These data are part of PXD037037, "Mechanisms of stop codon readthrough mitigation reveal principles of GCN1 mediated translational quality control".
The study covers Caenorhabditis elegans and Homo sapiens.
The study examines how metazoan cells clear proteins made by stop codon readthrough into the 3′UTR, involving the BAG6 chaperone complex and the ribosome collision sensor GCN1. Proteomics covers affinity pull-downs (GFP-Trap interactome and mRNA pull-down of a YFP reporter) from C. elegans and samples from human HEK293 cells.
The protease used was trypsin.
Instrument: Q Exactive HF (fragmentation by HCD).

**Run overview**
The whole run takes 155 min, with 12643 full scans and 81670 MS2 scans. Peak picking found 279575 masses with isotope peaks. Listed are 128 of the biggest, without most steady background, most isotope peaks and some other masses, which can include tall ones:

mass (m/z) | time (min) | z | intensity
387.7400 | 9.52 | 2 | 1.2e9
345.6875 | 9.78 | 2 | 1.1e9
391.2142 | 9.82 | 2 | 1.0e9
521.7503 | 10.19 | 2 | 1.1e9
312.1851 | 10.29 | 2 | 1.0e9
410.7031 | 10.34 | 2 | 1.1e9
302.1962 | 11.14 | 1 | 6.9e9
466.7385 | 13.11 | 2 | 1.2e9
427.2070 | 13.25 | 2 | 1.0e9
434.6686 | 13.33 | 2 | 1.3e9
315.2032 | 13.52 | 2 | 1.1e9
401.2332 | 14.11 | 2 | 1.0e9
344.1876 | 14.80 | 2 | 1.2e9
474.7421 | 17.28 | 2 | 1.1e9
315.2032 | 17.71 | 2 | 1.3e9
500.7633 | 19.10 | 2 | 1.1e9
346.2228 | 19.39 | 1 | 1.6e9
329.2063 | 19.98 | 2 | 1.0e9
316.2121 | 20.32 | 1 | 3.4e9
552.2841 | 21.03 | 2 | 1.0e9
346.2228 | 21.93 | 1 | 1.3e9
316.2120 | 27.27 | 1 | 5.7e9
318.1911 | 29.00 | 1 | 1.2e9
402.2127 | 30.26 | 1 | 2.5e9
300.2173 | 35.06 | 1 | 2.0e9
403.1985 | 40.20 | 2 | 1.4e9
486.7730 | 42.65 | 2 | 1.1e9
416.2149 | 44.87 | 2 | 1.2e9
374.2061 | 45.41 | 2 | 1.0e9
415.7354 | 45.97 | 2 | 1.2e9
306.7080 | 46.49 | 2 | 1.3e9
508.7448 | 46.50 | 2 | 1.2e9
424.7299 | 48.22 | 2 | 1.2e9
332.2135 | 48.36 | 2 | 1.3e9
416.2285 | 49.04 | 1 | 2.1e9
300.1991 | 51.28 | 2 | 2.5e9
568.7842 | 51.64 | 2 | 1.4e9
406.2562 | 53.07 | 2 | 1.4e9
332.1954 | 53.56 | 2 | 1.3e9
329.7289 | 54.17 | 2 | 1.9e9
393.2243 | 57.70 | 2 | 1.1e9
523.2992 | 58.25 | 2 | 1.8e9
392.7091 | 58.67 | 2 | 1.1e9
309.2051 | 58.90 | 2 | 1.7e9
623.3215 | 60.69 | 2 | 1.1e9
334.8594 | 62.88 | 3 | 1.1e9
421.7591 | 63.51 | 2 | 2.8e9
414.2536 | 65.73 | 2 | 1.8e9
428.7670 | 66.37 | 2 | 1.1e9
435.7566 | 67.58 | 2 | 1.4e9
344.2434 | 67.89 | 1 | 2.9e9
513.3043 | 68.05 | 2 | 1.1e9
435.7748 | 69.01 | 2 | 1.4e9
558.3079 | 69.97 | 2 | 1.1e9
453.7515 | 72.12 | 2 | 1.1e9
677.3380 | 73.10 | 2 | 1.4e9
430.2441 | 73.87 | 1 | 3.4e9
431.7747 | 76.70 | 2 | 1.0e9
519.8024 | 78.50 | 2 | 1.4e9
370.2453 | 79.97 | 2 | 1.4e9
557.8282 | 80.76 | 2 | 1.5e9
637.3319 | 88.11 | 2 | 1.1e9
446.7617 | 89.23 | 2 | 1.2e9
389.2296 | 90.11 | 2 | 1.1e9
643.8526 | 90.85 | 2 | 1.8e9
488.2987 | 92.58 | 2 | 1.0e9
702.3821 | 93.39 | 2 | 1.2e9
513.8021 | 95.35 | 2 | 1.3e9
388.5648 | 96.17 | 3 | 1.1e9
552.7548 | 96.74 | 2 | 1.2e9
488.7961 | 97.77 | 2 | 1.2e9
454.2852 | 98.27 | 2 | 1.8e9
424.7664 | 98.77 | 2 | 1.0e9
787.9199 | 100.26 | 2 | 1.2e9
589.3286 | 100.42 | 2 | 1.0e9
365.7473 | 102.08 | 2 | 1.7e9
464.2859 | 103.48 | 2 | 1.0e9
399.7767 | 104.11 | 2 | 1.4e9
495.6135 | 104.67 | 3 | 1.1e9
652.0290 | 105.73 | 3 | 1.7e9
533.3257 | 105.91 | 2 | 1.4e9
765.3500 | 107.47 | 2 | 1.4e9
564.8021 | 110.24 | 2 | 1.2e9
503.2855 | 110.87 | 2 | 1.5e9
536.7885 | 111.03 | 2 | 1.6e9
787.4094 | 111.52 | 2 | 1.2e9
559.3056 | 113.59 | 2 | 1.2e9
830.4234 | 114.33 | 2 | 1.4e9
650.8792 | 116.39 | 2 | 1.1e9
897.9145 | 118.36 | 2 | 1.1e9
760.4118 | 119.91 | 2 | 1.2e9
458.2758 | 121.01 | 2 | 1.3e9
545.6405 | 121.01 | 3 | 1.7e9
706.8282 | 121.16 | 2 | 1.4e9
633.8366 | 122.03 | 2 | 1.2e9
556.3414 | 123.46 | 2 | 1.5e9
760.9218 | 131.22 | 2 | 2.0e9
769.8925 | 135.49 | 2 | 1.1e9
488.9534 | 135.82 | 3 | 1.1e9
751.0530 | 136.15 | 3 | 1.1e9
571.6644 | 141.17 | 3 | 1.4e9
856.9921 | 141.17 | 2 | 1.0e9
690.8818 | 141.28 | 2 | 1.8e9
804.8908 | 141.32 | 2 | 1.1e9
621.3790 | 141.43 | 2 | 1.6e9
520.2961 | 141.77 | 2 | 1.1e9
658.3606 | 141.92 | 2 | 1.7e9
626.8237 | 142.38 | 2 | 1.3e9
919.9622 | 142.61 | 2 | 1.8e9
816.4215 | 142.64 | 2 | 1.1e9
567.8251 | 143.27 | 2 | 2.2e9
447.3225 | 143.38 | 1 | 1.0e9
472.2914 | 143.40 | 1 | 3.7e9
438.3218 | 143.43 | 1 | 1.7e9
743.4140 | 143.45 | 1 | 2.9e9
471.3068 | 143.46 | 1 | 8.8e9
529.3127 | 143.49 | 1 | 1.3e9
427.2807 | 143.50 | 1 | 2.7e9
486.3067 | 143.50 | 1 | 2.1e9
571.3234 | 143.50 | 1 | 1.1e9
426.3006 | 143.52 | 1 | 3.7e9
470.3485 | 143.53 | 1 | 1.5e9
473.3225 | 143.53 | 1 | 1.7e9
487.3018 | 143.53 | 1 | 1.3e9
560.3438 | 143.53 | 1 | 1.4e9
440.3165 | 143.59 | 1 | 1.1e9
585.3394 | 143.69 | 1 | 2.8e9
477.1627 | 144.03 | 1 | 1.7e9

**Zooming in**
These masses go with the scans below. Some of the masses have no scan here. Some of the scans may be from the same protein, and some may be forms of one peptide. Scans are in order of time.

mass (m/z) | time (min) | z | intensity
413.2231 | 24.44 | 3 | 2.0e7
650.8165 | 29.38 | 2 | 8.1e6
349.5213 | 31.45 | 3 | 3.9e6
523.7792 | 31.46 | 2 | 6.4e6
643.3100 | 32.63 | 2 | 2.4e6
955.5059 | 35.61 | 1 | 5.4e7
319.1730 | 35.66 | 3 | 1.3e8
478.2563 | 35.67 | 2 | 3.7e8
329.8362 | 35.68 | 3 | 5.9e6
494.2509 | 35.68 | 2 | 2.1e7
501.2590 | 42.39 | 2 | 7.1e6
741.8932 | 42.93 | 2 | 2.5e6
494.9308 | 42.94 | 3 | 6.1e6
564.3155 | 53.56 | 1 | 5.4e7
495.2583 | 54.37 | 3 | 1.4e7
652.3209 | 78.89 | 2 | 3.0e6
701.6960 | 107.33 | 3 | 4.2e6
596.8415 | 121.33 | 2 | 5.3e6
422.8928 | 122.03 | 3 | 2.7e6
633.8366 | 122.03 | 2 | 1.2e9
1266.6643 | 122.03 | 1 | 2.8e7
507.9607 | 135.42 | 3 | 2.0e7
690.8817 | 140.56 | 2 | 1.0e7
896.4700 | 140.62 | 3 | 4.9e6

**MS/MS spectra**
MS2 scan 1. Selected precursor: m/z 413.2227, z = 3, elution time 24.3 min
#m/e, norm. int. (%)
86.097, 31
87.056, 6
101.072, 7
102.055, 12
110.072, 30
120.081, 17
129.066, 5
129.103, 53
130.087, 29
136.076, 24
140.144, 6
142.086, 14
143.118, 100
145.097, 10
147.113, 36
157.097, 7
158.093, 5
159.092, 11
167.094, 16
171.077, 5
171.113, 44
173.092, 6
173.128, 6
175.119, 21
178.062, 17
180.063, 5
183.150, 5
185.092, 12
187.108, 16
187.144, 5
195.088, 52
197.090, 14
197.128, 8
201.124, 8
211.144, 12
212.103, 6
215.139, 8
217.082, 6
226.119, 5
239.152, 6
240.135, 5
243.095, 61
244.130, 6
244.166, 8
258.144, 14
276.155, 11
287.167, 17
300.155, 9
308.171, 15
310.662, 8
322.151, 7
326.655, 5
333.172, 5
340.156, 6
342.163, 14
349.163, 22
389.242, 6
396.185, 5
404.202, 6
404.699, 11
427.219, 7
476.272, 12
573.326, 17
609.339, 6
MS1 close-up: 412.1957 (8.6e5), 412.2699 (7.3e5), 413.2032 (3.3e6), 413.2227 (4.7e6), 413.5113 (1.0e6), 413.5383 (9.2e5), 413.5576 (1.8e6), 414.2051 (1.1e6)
Fragment assignments: y1 +K at 147.113, y2 +E at 276.155, y3 +L at 389.242, y4 +S at 476.272, y5 +P at 573.326, y5 2+ at 287.167, b2 +GH at 195.088, b3 +L at 308.171, b6 2+ +GK(+58.01)N at 333.172, y1-H2O at 129.103, y1-NH3 at 130.087, y2-H2O at 258.144, a2 at 167.094, int(PSLE) at 427.219, immonium L/I at 86.097, immonium N at 87.056, immonium E at 102.055, immonium H at 110.072
Proposed peptide: GHLGK(+58.01)NPSLEK (medium)
Source protein: Large ribosomal subunit protein uL10 (rplp-0, Q93572), if the peptide is right

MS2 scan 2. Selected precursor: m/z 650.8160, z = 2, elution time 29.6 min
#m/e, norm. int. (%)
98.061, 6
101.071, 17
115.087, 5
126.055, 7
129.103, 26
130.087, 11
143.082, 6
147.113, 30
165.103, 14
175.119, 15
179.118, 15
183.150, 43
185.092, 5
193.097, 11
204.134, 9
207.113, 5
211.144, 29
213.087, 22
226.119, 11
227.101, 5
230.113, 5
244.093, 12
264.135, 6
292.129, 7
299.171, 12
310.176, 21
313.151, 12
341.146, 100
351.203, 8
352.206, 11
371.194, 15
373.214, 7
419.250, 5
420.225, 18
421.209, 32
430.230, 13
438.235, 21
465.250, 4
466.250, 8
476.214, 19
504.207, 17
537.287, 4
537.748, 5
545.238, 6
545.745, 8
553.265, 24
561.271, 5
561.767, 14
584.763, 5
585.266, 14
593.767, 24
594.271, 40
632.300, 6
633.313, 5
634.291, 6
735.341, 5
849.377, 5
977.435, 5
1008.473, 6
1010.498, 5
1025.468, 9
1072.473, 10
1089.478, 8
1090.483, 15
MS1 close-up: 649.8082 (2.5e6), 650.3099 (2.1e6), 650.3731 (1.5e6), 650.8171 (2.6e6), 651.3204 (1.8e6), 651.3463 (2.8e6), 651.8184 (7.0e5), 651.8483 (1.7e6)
Fragment assignments: y1 +K at 147.113, y4 +GPE at 430.230, y6 +GM(+15.99) at 634.291, y7 +T at 735.341, y8 +N at 849.377, y9 +Q at 977.435, y10 +P(+15.99) at 1090.483, y10 2+ at 545.745, y11 2+ +P at 594.271, b2 +LP at 211.144, b10 at 1025.468, y1-H2O at 129.103, y1-NH3 at 130.087, y10-H2O at 1072.473, y11-H2O 2+ at 585.266, a2 at 183.150, immonium Q at 101.071
Proposed peptide: LPP(+15.99)QNTGM(+15.99)GPEK (medium)
Source protein: Large ribosomal subunit protein uL10 (rplp-0, Q93572), if the peptide is right

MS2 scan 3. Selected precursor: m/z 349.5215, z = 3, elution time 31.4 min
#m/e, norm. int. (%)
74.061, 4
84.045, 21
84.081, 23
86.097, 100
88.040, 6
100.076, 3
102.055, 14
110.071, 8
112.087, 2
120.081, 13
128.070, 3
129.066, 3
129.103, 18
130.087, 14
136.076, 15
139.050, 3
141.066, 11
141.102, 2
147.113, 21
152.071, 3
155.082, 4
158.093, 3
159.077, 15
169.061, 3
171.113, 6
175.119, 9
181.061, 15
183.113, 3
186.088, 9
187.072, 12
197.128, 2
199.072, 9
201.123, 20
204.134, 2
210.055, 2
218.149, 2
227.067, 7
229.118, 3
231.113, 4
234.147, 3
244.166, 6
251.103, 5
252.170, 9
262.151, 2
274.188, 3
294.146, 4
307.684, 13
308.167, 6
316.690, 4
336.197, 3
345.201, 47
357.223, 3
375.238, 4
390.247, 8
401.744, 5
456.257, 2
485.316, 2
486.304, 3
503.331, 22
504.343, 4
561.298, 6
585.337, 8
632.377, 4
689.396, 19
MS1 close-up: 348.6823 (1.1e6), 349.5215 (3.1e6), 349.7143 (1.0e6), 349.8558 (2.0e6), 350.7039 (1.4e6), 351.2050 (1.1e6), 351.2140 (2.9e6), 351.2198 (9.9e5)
Fragment assignments: y1 +K at 147.113, y1 2+ at 74.061, y2 +S at 234.147, y3 +R at 390.247, y4 +I at 503.331, y4 2+ at 252.170, y5 +E at 632.377, y5 2+ at 316.690, y6 +G at 689.396, y6 2+ at 345.201, y7 2+ +L at 401.744, y1-H2O at 129.103, y1-NH3 at 130.087, y4-H2O at 485.316, y4-NH3 at 486.304, y5-H2O 2+ at 307.684, y6-H2O 2+ at 336.197, b2-H2O at 227.067, a1 at 102.055, int(GE-CO) at 159.077, int(GE-H2O) at 169.061, int(LG) at 171.113, int(GE) at 187.072, int(DL-CO) at 201.123, int(DL) at 229.118, int(IRS) at 357.223, int(GEIR) at 456.257, immonium E-H2O at 84.045, immonium K-NH3 at 84.081, immonium L/I at 86.097, immonium D at 88.040, immonium R-NH3 at 112.087
Proposed peptide: EDLGEIRSK (high)
Source protein: Large ribosomal subunit protein uL10 (rplp-0, Q93572)

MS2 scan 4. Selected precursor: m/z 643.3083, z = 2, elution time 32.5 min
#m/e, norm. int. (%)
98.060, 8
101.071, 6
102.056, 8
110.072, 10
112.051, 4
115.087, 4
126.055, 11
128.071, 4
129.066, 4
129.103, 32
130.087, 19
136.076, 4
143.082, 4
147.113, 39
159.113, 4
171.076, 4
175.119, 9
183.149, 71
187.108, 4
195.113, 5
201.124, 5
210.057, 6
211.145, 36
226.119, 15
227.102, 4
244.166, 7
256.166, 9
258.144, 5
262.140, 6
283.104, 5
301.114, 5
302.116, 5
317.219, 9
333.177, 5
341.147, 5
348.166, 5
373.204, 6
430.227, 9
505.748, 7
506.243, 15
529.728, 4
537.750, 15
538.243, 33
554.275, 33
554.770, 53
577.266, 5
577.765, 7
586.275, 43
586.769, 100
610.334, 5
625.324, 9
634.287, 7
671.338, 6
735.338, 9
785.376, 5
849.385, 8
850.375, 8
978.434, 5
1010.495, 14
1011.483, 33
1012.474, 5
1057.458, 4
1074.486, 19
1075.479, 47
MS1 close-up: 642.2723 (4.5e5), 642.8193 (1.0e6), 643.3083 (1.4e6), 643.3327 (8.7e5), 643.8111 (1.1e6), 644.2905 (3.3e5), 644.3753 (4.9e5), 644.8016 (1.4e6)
Fragment assignments: y1 +K at 147.113, y3 +PE at 373.204, y4 +G at 430.227, y5 +M(+15.99) at 577.266, y6 +G at 634.287, y7 +T at 735.338, y8 +N(+0.98) at 850.375, y9 +Q at 978.434, y10 +P at 1075.479, y10 2+ at 538.243, y11 2+ +P at 586.769, b2 +LP at 211.145, y1-H2O at 129.103, y1-NH3 at 130.087, y2-H2O at 258.144, y7-CH4SO at 671.338, y10-CH4SO at 1011.483, y10-H2O at 1057.458, y10-CH4SO 2+ at 506.243, y10-NH3 2+ at 529.728, y11-CH4SO 2+ at 554.770, y11-H2O 2+ at 577.765, a2 at 183.149, int(PP) at 195.113, int(PQ) at 226.119, int(PE) at 227.102, int(M(+15.99)GP) at 302.116, int(PQN(+0.98)) at 341.147, immonium Q at 101.071, immonium E at 102.056
Proposed peptide: LPPQN(+0.98)TGM(+15.99)GPEK (low); or LPPQ(+0.98)NTGM(+15.99)GPEK (low)
Source protein: Large ribosomal subunit protein uL10 (rplp-0, Q93572)

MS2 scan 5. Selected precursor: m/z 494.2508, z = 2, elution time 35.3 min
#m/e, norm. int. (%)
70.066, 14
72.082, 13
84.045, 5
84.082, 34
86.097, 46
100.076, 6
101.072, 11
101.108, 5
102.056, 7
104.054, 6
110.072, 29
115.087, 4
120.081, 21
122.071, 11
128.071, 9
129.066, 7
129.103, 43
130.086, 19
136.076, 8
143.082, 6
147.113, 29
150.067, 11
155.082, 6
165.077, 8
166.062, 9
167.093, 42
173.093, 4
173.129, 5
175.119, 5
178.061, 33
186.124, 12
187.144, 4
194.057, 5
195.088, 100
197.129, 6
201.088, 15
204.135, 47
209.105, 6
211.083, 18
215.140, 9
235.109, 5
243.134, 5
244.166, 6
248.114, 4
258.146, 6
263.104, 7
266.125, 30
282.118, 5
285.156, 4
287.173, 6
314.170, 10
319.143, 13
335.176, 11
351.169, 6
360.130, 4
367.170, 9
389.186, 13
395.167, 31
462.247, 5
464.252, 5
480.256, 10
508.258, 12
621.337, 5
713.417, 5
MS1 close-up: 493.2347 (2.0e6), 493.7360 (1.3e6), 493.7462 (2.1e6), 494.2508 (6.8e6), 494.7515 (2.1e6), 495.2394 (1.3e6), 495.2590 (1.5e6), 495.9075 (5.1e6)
Fragment assignments: y1 +K at 147.113, y2 +G at 204.135, y3 +M(+31.99) at 367.170, b2 +GH at 195.088, b3 +A at 266.125, b4 +E at 395.167, b5 +I at 508.258, b6 +L at 621.337, y1-H2O at 129.103, y1-NH3 at 130.086, y2-H2O at 186.124, b3-H2O at 248.114, a2 at 167.093, a5 at 480.256, int(AE-CO) at 173.093, int(AE) at 201.088, int(HA) at 209.105, int(EI-CO) at 215.140, int(EI) at 243.134, int(AEI) at 314.170, immonium E-H2O at 84.045, immonium K-NH3 at 84.082, immonium L/I at 86.097, immonium K at 101.108, immonium E at 102.056, immonium M at 104.054, immonium H at 110.072
Proposed peptide: GHAEILM(+31.99)GK (fairly high)
Source protein: Large ribosomal subunit protein uL10 (rplp-0, Q93572)

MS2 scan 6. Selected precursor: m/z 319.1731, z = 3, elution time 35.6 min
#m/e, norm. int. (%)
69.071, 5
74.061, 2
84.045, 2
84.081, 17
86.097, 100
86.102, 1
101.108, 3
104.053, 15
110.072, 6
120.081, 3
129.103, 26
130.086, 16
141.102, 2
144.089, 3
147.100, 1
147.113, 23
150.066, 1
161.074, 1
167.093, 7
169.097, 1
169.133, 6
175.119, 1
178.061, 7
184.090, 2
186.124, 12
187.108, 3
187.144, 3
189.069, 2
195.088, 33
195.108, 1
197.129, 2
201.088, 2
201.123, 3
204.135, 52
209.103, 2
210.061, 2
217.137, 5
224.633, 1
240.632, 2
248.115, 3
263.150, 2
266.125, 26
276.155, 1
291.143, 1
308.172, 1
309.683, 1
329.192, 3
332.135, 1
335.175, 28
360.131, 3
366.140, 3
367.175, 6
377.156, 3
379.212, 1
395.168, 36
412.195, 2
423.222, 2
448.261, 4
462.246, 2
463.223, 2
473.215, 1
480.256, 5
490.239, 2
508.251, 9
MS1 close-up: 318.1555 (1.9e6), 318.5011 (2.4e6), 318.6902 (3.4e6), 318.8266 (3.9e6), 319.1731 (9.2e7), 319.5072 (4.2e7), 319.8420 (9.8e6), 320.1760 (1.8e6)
Relative to scan 5, this peptide measures about 31.99 Da lighter. The peaks in common include that scan's b2, b3, b4, b5, y1 and y2. Shifted by that mass: scan 5's y3 to 335.175.
Fragment assignments: y1 +K at 147.113, y1 2+ at 74.061, y2 +G at 204.135, y3 +M at 335.175, y4 +L at 448.261, y4 2+ at 224.633, b2 +GH at 195.088, b3 +A at 266.125, b4 +E at 395.168, b5 +I at 508.251, y1-H2O at 129.103, y1-NH3 at 130.086, y2-H2O at 186.124, y2-NH3 at 187.108, b3-H2O at 248.115, b4-H2O at 377.156, b5-H2O at 490.239, a2 at 167.093, a4 at 367.175, a5 at 480.256, int(MG-CO) at 161.074, int(MG) at 189.069, int(AE) at 201.088, int(HA) at 209.103, immonium E-H2O at 84.045, immonium K-NH3 at 84.081, immonium L/I at 86.097, immonium K at 101.108, immonium M at 104.053, immonium H at 110.072
Proposed peptide: GHAEILMGK (high)
Source protein: Large ribosomal subunit protein uL10 (rplp-0, Q93572)

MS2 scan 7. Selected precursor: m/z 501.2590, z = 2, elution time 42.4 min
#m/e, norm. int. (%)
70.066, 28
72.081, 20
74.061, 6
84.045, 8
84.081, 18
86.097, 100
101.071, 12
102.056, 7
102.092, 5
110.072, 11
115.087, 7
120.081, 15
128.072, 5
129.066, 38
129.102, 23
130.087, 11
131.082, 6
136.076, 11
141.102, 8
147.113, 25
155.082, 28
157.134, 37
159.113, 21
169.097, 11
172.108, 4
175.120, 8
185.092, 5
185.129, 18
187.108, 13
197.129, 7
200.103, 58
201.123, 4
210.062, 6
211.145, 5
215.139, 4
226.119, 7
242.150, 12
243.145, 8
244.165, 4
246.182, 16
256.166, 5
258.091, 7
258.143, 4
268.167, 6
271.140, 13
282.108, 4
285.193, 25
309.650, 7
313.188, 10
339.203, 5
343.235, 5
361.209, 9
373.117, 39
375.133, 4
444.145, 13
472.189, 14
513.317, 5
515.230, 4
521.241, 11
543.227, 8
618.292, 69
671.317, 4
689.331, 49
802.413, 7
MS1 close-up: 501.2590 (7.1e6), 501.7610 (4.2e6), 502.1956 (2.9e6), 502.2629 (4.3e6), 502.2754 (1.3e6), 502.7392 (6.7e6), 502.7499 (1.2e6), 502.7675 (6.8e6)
Fragment assignments: y1 +K at 147.113, y2 +V at 246.182, y3 +D at 361.209, y4 +C(+57.02) at 521.241, y5 +P at 618.292, y5 2+ at 309.650, y6 +A at 689.331, y7 +I at 802.413, b2 +AG at 129.066, b3 +A at 200.103, b4 +I at 313.188, y1-H2O at 129.102, y1-NH3 at 130.087, y6-H2O at 671.317, a2 at 101.071, a3 at 172.108, a4 at 285.193, int(AP-CO) at 141.102, int(AI-CO) at 157.134, int(AP) at 169.097, int(AI) at 185.129, int(GAI) at 242.150, int(AIA) at 256.166, int(PC(+57.02)) at 258.091, int(PC(+57.02)D) at 373.117, int(C(+57.02)DV) at 375.133, int(PC(+57.02)DV) at 472.189, immonium P at 70.066, immonium V at 72.081, immonium K-NH3 at 84.081, immonium L/I at 86.097
Proposed peptide: AGAIAPC(+57.02)DVK (high)
Source protein: Large ribosomal subunit protein uL10 (rplp-0, Q93572)

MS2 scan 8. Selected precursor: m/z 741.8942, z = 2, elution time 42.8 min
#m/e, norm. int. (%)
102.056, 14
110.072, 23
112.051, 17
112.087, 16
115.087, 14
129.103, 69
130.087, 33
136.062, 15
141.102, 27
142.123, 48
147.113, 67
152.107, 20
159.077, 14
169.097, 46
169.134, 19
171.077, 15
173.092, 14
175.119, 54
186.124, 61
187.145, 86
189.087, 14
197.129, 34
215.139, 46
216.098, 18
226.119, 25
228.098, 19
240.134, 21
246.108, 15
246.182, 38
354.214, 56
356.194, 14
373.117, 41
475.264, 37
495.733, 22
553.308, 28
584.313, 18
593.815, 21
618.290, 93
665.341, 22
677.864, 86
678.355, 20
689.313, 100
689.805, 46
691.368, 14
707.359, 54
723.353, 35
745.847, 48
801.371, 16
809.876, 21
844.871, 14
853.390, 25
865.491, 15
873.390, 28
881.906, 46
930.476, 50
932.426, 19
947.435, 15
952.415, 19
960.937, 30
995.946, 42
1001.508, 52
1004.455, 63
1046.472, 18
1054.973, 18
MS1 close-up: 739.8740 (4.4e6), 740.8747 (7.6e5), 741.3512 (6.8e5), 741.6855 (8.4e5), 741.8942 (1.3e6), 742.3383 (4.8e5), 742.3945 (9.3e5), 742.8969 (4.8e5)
Compared with scan 7, this peptide measures about 481.27 Da heavier. The peaks in common include scan 7's y1, y2 and y5.
Fragment assignments: y1 +K at 147.113, y2 +V at 246.182, y5 +PC(+57.02)D at 618.290, y9 at 930.476, y10 +A at 1001.508, y11 2+ +K(+57.02) at 593.815, y13 2+ +PA at 677.864, b3 +GAP at 226.119, b6 +AK(+57.02)A at 553.308, b10 at 865.491, y1-H2O at 129.103, y1-NH3 at 130.087, int(APA) at 240.134, int(PAK(+57.02)) at 354.214, int(PC(+57.02)D) at 373.117
Proposed peptide: GAPAK(+57.02)AGAIAPC(+57.02)DVK (fairly high)
Source protein: Large ribosomal subunit protein uL10 (rplp-0, Q93572)

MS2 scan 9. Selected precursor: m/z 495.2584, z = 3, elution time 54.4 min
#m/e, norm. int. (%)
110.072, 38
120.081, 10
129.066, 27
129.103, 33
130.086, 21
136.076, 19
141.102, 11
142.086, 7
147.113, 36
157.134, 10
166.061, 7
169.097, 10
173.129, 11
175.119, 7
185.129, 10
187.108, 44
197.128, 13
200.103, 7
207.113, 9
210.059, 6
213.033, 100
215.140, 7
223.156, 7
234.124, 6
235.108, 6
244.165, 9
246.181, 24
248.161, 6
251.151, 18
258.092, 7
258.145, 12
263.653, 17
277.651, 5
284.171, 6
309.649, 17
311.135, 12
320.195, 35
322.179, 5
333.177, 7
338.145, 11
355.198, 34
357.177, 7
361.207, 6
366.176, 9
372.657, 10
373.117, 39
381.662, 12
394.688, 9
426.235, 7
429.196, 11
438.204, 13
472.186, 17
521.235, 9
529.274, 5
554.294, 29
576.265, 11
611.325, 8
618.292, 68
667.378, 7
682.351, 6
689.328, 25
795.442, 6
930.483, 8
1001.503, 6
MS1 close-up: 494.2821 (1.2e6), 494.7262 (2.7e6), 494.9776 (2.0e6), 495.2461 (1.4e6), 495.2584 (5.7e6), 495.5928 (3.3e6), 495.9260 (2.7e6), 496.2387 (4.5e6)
Compared with scan 8, this peptide measures about 0.98 Da heavier. The peaks in common include that scan's y1, y2, y5, y9 and y10. Shifted by that mass: that scan's b6 to 554.294.
Fragment assignments: y1 +K at 147.113, y2 +V at 246.181, y3 +D at 361.207, y4 +C(+57.02) at 521.235, y5 +P at 618.292, y5 2+ at 309.649, y6 +A at 689.328, y9 +GAI at 930.483, y10 +A at 1001.503, b2 +GA at 129.066, b6 at 554.294, b6 2+ at 277.651, b7 +G at 611.325, b8 +A at 682.351, b9 +I at 795.442, y1-H2O at 129.103, y1-NH3 at 130.086, int(AGA) at 200.103, int(PAK(+58.01)) at 355.198, int(PC(+57.02)D) at 373.117, int(APAK(+58.01)) at 426.235, int(PC(+57.02)DV) at 472.186
Proposed peptide: GAPAK(+58.01)AGAIAPC(+57.02)DVK (medium)
Source protein: Large ribosomal subunit protein uL10 (rplp-0, Q93572), if the peptide is right

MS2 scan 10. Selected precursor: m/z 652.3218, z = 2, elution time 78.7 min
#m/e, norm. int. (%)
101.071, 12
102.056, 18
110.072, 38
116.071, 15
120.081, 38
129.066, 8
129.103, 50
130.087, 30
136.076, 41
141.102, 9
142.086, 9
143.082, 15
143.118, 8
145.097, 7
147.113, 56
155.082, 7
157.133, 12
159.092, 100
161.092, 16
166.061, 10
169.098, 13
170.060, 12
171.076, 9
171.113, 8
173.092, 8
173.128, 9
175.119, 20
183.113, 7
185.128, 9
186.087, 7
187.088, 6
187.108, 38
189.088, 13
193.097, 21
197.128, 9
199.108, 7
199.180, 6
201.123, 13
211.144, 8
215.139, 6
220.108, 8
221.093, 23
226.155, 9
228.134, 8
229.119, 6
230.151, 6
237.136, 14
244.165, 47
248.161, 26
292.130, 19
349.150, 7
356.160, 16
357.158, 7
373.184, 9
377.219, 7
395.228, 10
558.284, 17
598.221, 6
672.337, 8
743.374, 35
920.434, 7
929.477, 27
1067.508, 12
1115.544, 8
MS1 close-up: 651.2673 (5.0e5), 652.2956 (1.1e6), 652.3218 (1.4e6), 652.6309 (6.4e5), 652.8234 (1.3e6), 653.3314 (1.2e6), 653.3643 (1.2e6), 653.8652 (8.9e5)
Fragment assignments: y1 +K at 147.113, y2 +T at 248.161, y3 +F at 395.228, y4 +Y at 558.284, y5 +N at 672.337, y6 +A at 743.374, y7 +K(+58.01) at 929.477, y8 +W at 1115.544, b2 +ST at 189.088, y1-H2O at 129.103, y1-NH3 at 130.087, y2-H2O at 230.151, y3-H2O at 377.219, b2-H2O at 171.076, b3-H2O at 357.158, a2 at 161.092, int(AN) at 186.087, int(ANY) at 349.150, immonium F at 120.081, immonium Y at 136.076, immonium W at 159.092
Proposed peptide: STWK(+58.01)ANYFTK (medium)
Source protein: Large ribosomal subunit protein uL10 (rplp-0, Q93572), if the peptide is right

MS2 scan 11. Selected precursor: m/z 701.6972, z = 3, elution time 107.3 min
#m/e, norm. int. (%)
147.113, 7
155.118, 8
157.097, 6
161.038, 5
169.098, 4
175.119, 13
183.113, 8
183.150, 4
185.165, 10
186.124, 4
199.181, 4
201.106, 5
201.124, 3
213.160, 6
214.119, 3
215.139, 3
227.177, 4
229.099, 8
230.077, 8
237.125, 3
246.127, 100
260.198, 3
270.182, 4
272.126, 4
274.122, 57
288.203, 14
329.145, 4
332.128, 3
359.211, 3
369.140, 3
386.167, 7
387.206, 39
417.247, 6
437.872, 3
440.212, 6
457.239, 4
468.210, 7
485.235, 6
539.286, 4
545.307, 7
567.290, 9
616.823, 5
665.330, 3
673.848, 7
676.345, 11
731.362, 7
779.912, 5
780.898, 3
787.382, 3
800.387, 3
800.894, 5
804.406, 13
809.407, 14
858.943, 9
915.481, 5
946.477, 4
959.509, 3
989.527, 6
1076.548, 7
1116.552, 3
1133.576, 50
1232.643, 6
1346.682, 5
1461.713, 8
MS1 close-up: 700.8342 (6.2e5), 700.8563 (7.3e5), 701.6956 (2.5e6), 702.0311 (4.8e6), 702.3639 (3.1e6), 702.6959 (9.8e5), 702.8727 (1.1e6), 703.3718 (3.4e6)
Fragment assignments: y1 +R at 175.119, y2 +I at 288.203, y3 +E at 417.247, y4 +Q at 545.307, y5 +M at 676.345, y6 +Q at 804.406, y7 +K(+57.02) at 989.527, y8 +S at 1076.548, y9 +G at 1133.576, y9 2+ at 567.290, y10 +V at 1232.643, y10 2+ at 616.823, y11 +N at 1346.682, y11 2+ at 673.848, y12 +D at 1461.713, y12 2+ at 731.362, y13 2+ +V at 780.898, y14 2+ +G at 809.407, y15 2+ +V at 858.943, y16 2+ +L at 915.481, b2 +C(+57.02)L at 274.122, b3 +L at 387.206, y6-NH3 at 787.382, y9-NH3 at 1116.552, y11-NH3 2+ at 665.330, y14-NH3 2+ at 800.894, a2 at 246.127, a3 at 359.211, int(VG) at 157.097, int(LV-CO) at 185.165, int(NV-CO) at 186.124, int(LL-CO) at 199.181, int(LV) at 213.160, int(NV) at 214.119, int(LL) at 227.177, int(DN) at 230.077, int(LVG) at 270.182, int(GVD) at 272.126, int(VDN) at 329.145, int(GVDN) at 386.167
Proposed peptide: C(+57.02)LLVGVDNVGSK(+57.02)QMQEIR (fairly high)
Source protein: Large ribosomal subunit protein uL10 (rplp-0, Q93572)

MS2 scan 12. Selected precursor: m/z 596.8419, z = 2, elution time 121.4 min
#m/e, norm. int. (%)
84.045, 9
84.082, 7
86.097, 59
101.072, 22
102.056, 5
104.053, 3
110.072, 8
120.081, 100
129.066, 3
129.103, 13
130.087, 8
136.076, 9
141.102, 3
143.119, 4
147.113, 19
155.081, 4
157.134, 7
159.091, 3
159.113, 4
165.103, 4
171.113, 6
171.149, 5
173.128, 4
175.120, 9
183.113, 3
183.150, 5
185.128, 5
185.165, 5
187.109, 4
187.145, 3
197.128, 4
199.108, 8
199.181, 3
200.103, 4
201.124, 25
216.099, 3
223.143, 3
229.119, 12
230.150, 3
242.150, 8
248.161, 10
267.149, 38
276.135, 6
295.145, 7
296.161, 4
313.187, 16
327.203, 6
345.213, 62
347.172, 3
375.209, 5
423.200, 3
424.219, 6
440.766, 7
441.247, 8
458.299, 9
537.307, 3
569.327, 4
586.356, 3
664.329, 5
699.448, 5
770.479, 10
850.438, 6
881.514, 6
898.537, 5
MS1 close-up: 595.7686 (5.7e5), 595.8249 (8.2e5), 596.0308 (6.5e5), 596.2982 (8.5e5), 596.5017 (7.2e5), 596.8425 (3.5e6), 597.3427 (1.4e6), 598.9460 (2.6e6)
Fragment assignments: y1 +K at 147.113, y2 +T at 248.161, y3 +P at 345.213, y4 +I at 458.299, y5 +Q at 586.356, y6 +L at 699.448, y7 +A at 770.479, y8 +Q at 898.537, b2 +FF at 295.145, b3 +Q at 423.200, y1-H2O at 129.103, y1-NH3 at 130.087, y2-H2O at 230.150, y3-H2O at 327.203, y5-NH3 at 569.327, y8-NH3 at 881.514, y8-H2O 2+ at 440.766, a2 at 267.149, int(AL-CO) at 157.134, int(PT-CO) at 171.113, int(AL) at 185.128, int(PT) at 199.108, int(QA) at 200.103, int(LQ) at 242.150, int(FQ) at 276.135, int(QAL) at 313.187, int(FQA) at 347.172, int(QALQ) at 441.247, immonium Q-NH3 at 84.045, immonium K-NH3 at 84.082, immonium L/I at 86.097, immonium Q at 101.072, immonium F at 120.081
Proposed peptide: FFQALQIPTK (high)
Source protein: Large ribosomal subunit protein uL10 (rplp-0, Q93572)

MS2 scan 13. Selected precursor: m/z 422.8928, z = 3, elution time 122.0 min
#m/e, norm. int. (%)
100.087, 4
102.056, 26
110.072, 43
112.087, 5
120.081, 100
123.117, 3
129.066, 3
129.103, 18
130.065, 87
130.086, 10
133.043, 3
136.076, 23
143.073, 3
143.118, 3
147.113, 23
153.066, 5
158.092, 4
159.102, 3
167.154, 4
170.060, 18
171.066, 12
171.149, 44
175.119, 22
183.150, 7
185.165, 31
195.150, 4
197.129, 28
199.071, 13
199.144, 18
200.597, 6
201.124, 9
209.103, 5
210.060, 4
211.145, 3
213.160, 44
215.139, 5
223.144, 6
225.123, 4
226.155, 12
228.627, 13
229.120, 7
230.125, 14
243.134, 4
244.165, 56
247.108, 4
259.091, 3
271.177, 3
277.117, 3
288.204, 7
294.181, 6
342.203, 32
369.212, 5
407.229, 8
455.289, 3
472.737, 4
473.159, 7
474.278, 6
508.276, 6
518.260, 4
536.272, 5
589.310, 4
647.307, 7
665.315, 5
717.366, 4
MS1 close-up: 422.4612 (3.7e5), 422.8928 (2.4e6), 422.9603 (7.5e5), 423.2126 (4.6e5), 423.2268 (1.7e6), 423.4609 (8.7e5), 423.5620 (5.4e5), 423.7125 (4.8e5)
Fragment assignments: y1 +K at 147.113, y2 +P at 244.165, y3 +Y at 407.229, y4 +E at 536.272, y5 +E at 665.315, b2 +LV at 213.160, b3 +E at 342.203, b4 +L at 455.289, y1-H2O at 129.103, y1-NH3 at 130.086, y2-H2O at 226.155, y4-H2O at 518.260, y5-H2O at 647.307, b2-H2O at 195.150, a2 at 185.165, int(VE-CO) at 201.124, int(EL-CO) at 215.139, int(EL-H2O) at 225.123, int(VE) at 229.120, int(EL) at 243.134, int(EE) at 259.091, int(FE) at 277.117, immonium E at 102.056, immonium F at 120.081, immonium Y at 136.076
Proposed peptide: LVELFEEYPK (high)
Source protein: Large ribosomal subunit protein uL10 (rplp-0, Q93572)

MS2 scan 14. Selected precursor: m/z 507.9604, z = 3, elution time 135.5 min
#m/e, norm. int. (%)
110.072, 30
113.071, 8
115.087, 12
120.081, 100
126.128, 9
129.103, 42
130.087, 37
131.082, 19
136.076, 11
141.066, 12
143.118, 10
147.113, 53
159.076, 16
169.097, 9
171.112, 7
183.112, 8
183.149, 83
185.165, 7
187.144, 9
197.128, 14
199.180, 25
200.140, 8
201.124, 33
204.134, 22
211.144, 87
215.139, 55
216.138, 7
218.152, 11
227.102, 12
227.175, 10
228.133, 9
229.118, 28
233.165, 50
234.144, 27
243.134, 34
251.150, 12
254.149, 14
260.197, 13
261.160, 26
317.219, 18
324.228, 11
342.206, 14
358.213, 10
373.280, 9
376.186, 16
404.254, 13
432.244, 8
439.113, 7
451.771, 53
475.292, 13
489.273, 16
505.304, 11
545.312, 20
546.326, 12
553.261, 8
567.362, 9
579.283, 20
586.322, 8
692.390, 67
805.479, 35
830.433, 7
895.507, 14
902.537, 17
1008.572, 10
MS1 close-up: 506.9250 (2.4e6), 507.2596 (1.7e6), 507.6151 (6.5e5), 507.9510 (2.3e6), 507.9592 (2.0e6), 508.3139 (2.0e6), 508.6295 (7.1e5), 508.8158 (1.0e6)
Fragment assignments: y1 +K at 147.113, y2 +I at 260.197, y3 +L at 373.280, y3 2+ at 187.144, y4 +H(+57.02) at 567.362, y7 +NDV at 895.507, b2 +GT at 159.076, y1-H2O at 129.103, y1-NH3 at 130.087, b2-H2O at 141.066, b3-H2O at 254.149, a2 at 131.082, immonium H at 110.072
Proposed peptide: GTIEILNDVH(+57.02)LIK (medium)
Source protein: Large ribosomal subunit protein uL10 (rplp-0, Q93572), if the peptide is right

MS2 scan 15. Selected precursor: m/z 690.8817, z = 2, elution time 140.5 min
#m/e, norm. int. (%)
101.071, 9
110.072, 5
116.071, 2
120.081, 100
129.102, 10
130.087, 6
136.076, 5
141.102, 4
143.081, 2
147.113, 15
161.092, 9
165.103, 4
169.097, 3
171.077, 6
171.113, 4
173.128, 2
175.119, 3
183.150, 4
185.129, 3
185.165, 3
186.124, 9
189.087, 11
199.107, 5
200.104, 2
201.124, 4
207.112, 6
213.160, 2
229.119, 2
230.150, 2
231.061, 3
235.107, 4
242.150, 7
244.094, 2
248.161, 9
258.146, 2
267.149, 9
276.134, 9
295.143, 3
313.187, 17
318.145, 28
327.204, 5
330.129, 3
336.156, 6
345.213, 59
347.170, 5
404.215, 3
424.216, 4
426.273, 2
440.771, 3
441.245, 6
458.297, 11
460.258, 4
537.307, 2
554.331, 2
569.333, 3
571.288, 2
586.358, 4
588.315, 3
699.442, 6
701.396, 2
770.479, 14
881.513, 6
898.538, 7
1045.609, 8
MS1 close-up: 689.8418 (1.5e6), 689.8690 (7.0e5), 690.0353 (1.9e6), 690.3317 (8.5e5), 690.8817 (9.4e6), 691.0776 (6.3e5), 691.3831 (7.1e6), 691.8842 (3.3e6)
Against scan 12, this peptide measures about 188.08 Da heavier. Recurring here: that scan's y1, y2, y3, y4, y5, y6, y7 and y8.
Fragment assignments: y1 +K at 147.113, y2 +T at 248.161, y3 +P at 345.213, y4 +I at 458.297, y5 +Q at 586.358, y6 +L at 699.442, y7 +A at 770.479, y8 +Q at 898.538, y9 +F at 1045.609, b2 +TS at 189.087, b3 +F at 336.156, y1-H2O at 129.102, y1-NH3 at 130.087, y2-H2O at 230.150, y3-H2O at 327.204, y5-NH3 at 569.333, y8-NH3 at 881.513, y8-H2O 2+ at 440.771, b2-H2O at 171.077, b3-H2O at 318.145, a2 at 161.092, int(PT-CO) at 171.113, int(AL) at 185.129, int(PT) at 199.107, int(QA) at 200.104, int(SF-CO) at 207.112, int(SF) at 235.107, int(LQ) at 242.150, int(FF-CO) at 267.149, int(FQ) at 276.134, int(FF) at 295.143, int(QAL) at 313.187, int(FQA) at 347.170, int(ALQI) at 426.273, int(QALQ) at 441.245, int(FQAL) at 460.258, immonium Q at 101.071, immonium F at 120.081
Proposed peptide: TSFFQALQIPTK (high)
Source protein: Large ribosomal subunit protein uL10 (rplp-0, Q93572)

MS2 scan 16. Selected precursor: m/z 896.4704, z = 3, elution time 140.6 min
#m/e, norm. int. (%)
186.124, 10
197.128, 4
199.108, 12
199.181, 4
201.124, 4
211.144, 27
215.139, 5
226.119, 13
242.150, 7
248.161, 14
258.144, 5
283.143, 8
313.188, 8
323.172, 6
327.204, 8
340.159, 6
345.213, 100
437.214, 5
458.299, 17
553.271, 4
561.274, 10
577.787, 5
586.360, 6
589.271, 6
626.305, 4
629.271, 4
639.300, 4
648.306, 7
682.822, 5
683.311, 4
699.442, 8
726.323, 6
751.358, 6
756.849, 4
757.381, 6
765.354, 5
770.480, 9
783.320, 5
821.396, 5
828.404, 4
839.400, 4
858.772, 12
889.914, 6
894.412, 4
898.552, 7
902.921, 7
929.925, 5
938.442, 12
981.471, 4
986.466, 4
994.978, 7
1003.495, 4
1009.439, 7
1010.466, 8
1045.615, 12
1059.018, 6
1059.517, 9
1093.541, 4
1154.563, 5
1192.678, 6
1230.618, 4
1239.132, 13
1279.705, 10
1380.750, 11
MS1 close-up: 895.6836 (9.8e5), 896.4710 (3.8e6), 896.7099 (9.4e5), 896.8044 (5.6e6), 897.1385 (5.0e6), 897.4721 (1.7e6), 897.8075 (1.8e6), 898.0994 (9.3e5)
Relative to scan 15, this peptide measures about 1306.64 Da heavier. Shared peaks include scan 15's y2, y3, y4, y5, y6, y7 and y9.
Fragment assignments: y2 +TK at 248.161, y3 +P at 345.213, y4 +I at 458.299, y5 +Q at 586.360, y6 +L at 699.442, y7 +A at 770.480, y9 +FQ at 1045.615, y10 +F at 1192.678, y11 +S at 1279.705, y12 +T at 1380.750, y22 2+ at 1239.132, y23 3+ +P at 858.772, b2 +LP at 211.144, b8 at 839.400, b18 2+ at 994.978, y3-H2O at 327.204, y22-NH3 2+ at 1230.618, b8-H2O at 821.396, b18-NH3 2+ at 986.466, int(PT) at 199.108, int(PQ) at 226.119, int(LQ) at 242.150, int(QAL) at 313.188, int(PPQ) at 323.172, int(PPQN) at 437.214, int(PQNTGM) at 629.271
Proposed peptide: LPPQNTGMGPEK(+57.02)TSFFQALQIPTK (medium)
Source protein: Large ribosomal subunit protein uL10 (rplp-0, Q93572), if the peptide is right

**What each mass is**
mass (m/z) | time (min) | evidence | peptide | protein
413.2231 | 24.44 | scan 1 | GHLGK(+58.01)NPSLEK (uncertain) | rplp-0, if the peptide is right
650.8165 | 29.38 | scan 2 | LPP(+15.99)QNTGM(+15.99)GPEK (uncertain) | rplp-0, if the peptide is right
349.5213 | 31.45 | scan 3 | EDLGEIRSK | rplp-0
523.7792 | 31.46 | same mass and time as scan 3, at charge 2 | EDLGEIRSK | rplp-0
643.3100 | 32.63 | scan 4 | LPPQN(+0.98)TGM(+15.99)GPEK (site uncertain) | rplp-0
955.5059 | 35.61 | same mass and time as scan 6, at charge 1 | GHAEILMGK | rplp-0
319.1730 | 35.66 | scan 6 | GHAEILMGK | rplp-0
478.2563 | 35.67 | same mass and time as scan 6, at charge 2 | GHAEILMGK | rplp-0
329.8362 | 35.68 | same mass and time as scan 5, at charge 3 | GHAEILM(+31.99)GK | rplp-0
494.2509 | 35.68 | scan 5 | GHAEILM(+31.99)GK | rplp-0
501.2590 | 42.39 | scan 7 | AGAIAPC(+57.02)DVK | rplp-0
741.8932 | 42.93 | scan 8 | GAPAK(+57.02)AGAIAPC(+57.02)DVK | rplp-0
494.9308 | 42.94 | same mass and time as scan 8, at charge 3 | GAPAK(+57.02)AGAIAPC(+57.02)DVK | rplp-0
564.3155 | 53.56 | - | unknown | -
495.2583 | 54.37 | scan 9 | GAPAK(+58.01)AGAIAPC(+57.02)DVK (uncertain) | rplp-0, if the peptide is right
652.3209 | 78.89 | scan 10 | STWK(+58.01)ANYFTK (uncertain) | rplp-0, if the peptide is right
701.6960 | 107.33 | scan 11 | C(+57.02)LLVGVDNVGSK(+57.02)QMQEIR | rplp-0
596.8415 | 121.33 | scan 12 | FFQALQIPTK | rplp-0
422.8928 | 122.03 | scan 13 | LVELFEEYPK | rplp-0
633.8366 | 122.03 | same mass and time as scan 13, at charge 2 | LVELFEEYPK | rplp-0
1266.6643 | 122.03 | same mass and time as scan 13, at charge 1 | LVELFEEYPK | rplp-0
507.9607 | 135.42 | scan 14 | GTIEILNDVH(+57.02)LIK (uncertain) | rplp-0, if the peptide is right
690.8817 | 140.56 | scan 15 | TSFFQALQIPTK | rplp-0
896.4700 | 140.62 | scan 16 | LPPQNTGMGPEK(+57.02)TSFFQALQIPTK (uncertain) | rplp-0, if the peptide is right

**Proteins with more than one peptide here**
- Scans 3, 4, 5, 6, 7, 8, 11, 12, 13 and 15: 9 peptides of Large ribosomal subunit protein uL10 (rplp-0, Q93572). These scans cover residues 17-44, 49-57, 93-101 and 108-146 of its 312 residues. Scans 1, 2, 9, 10, 14 and 16 may belong here too.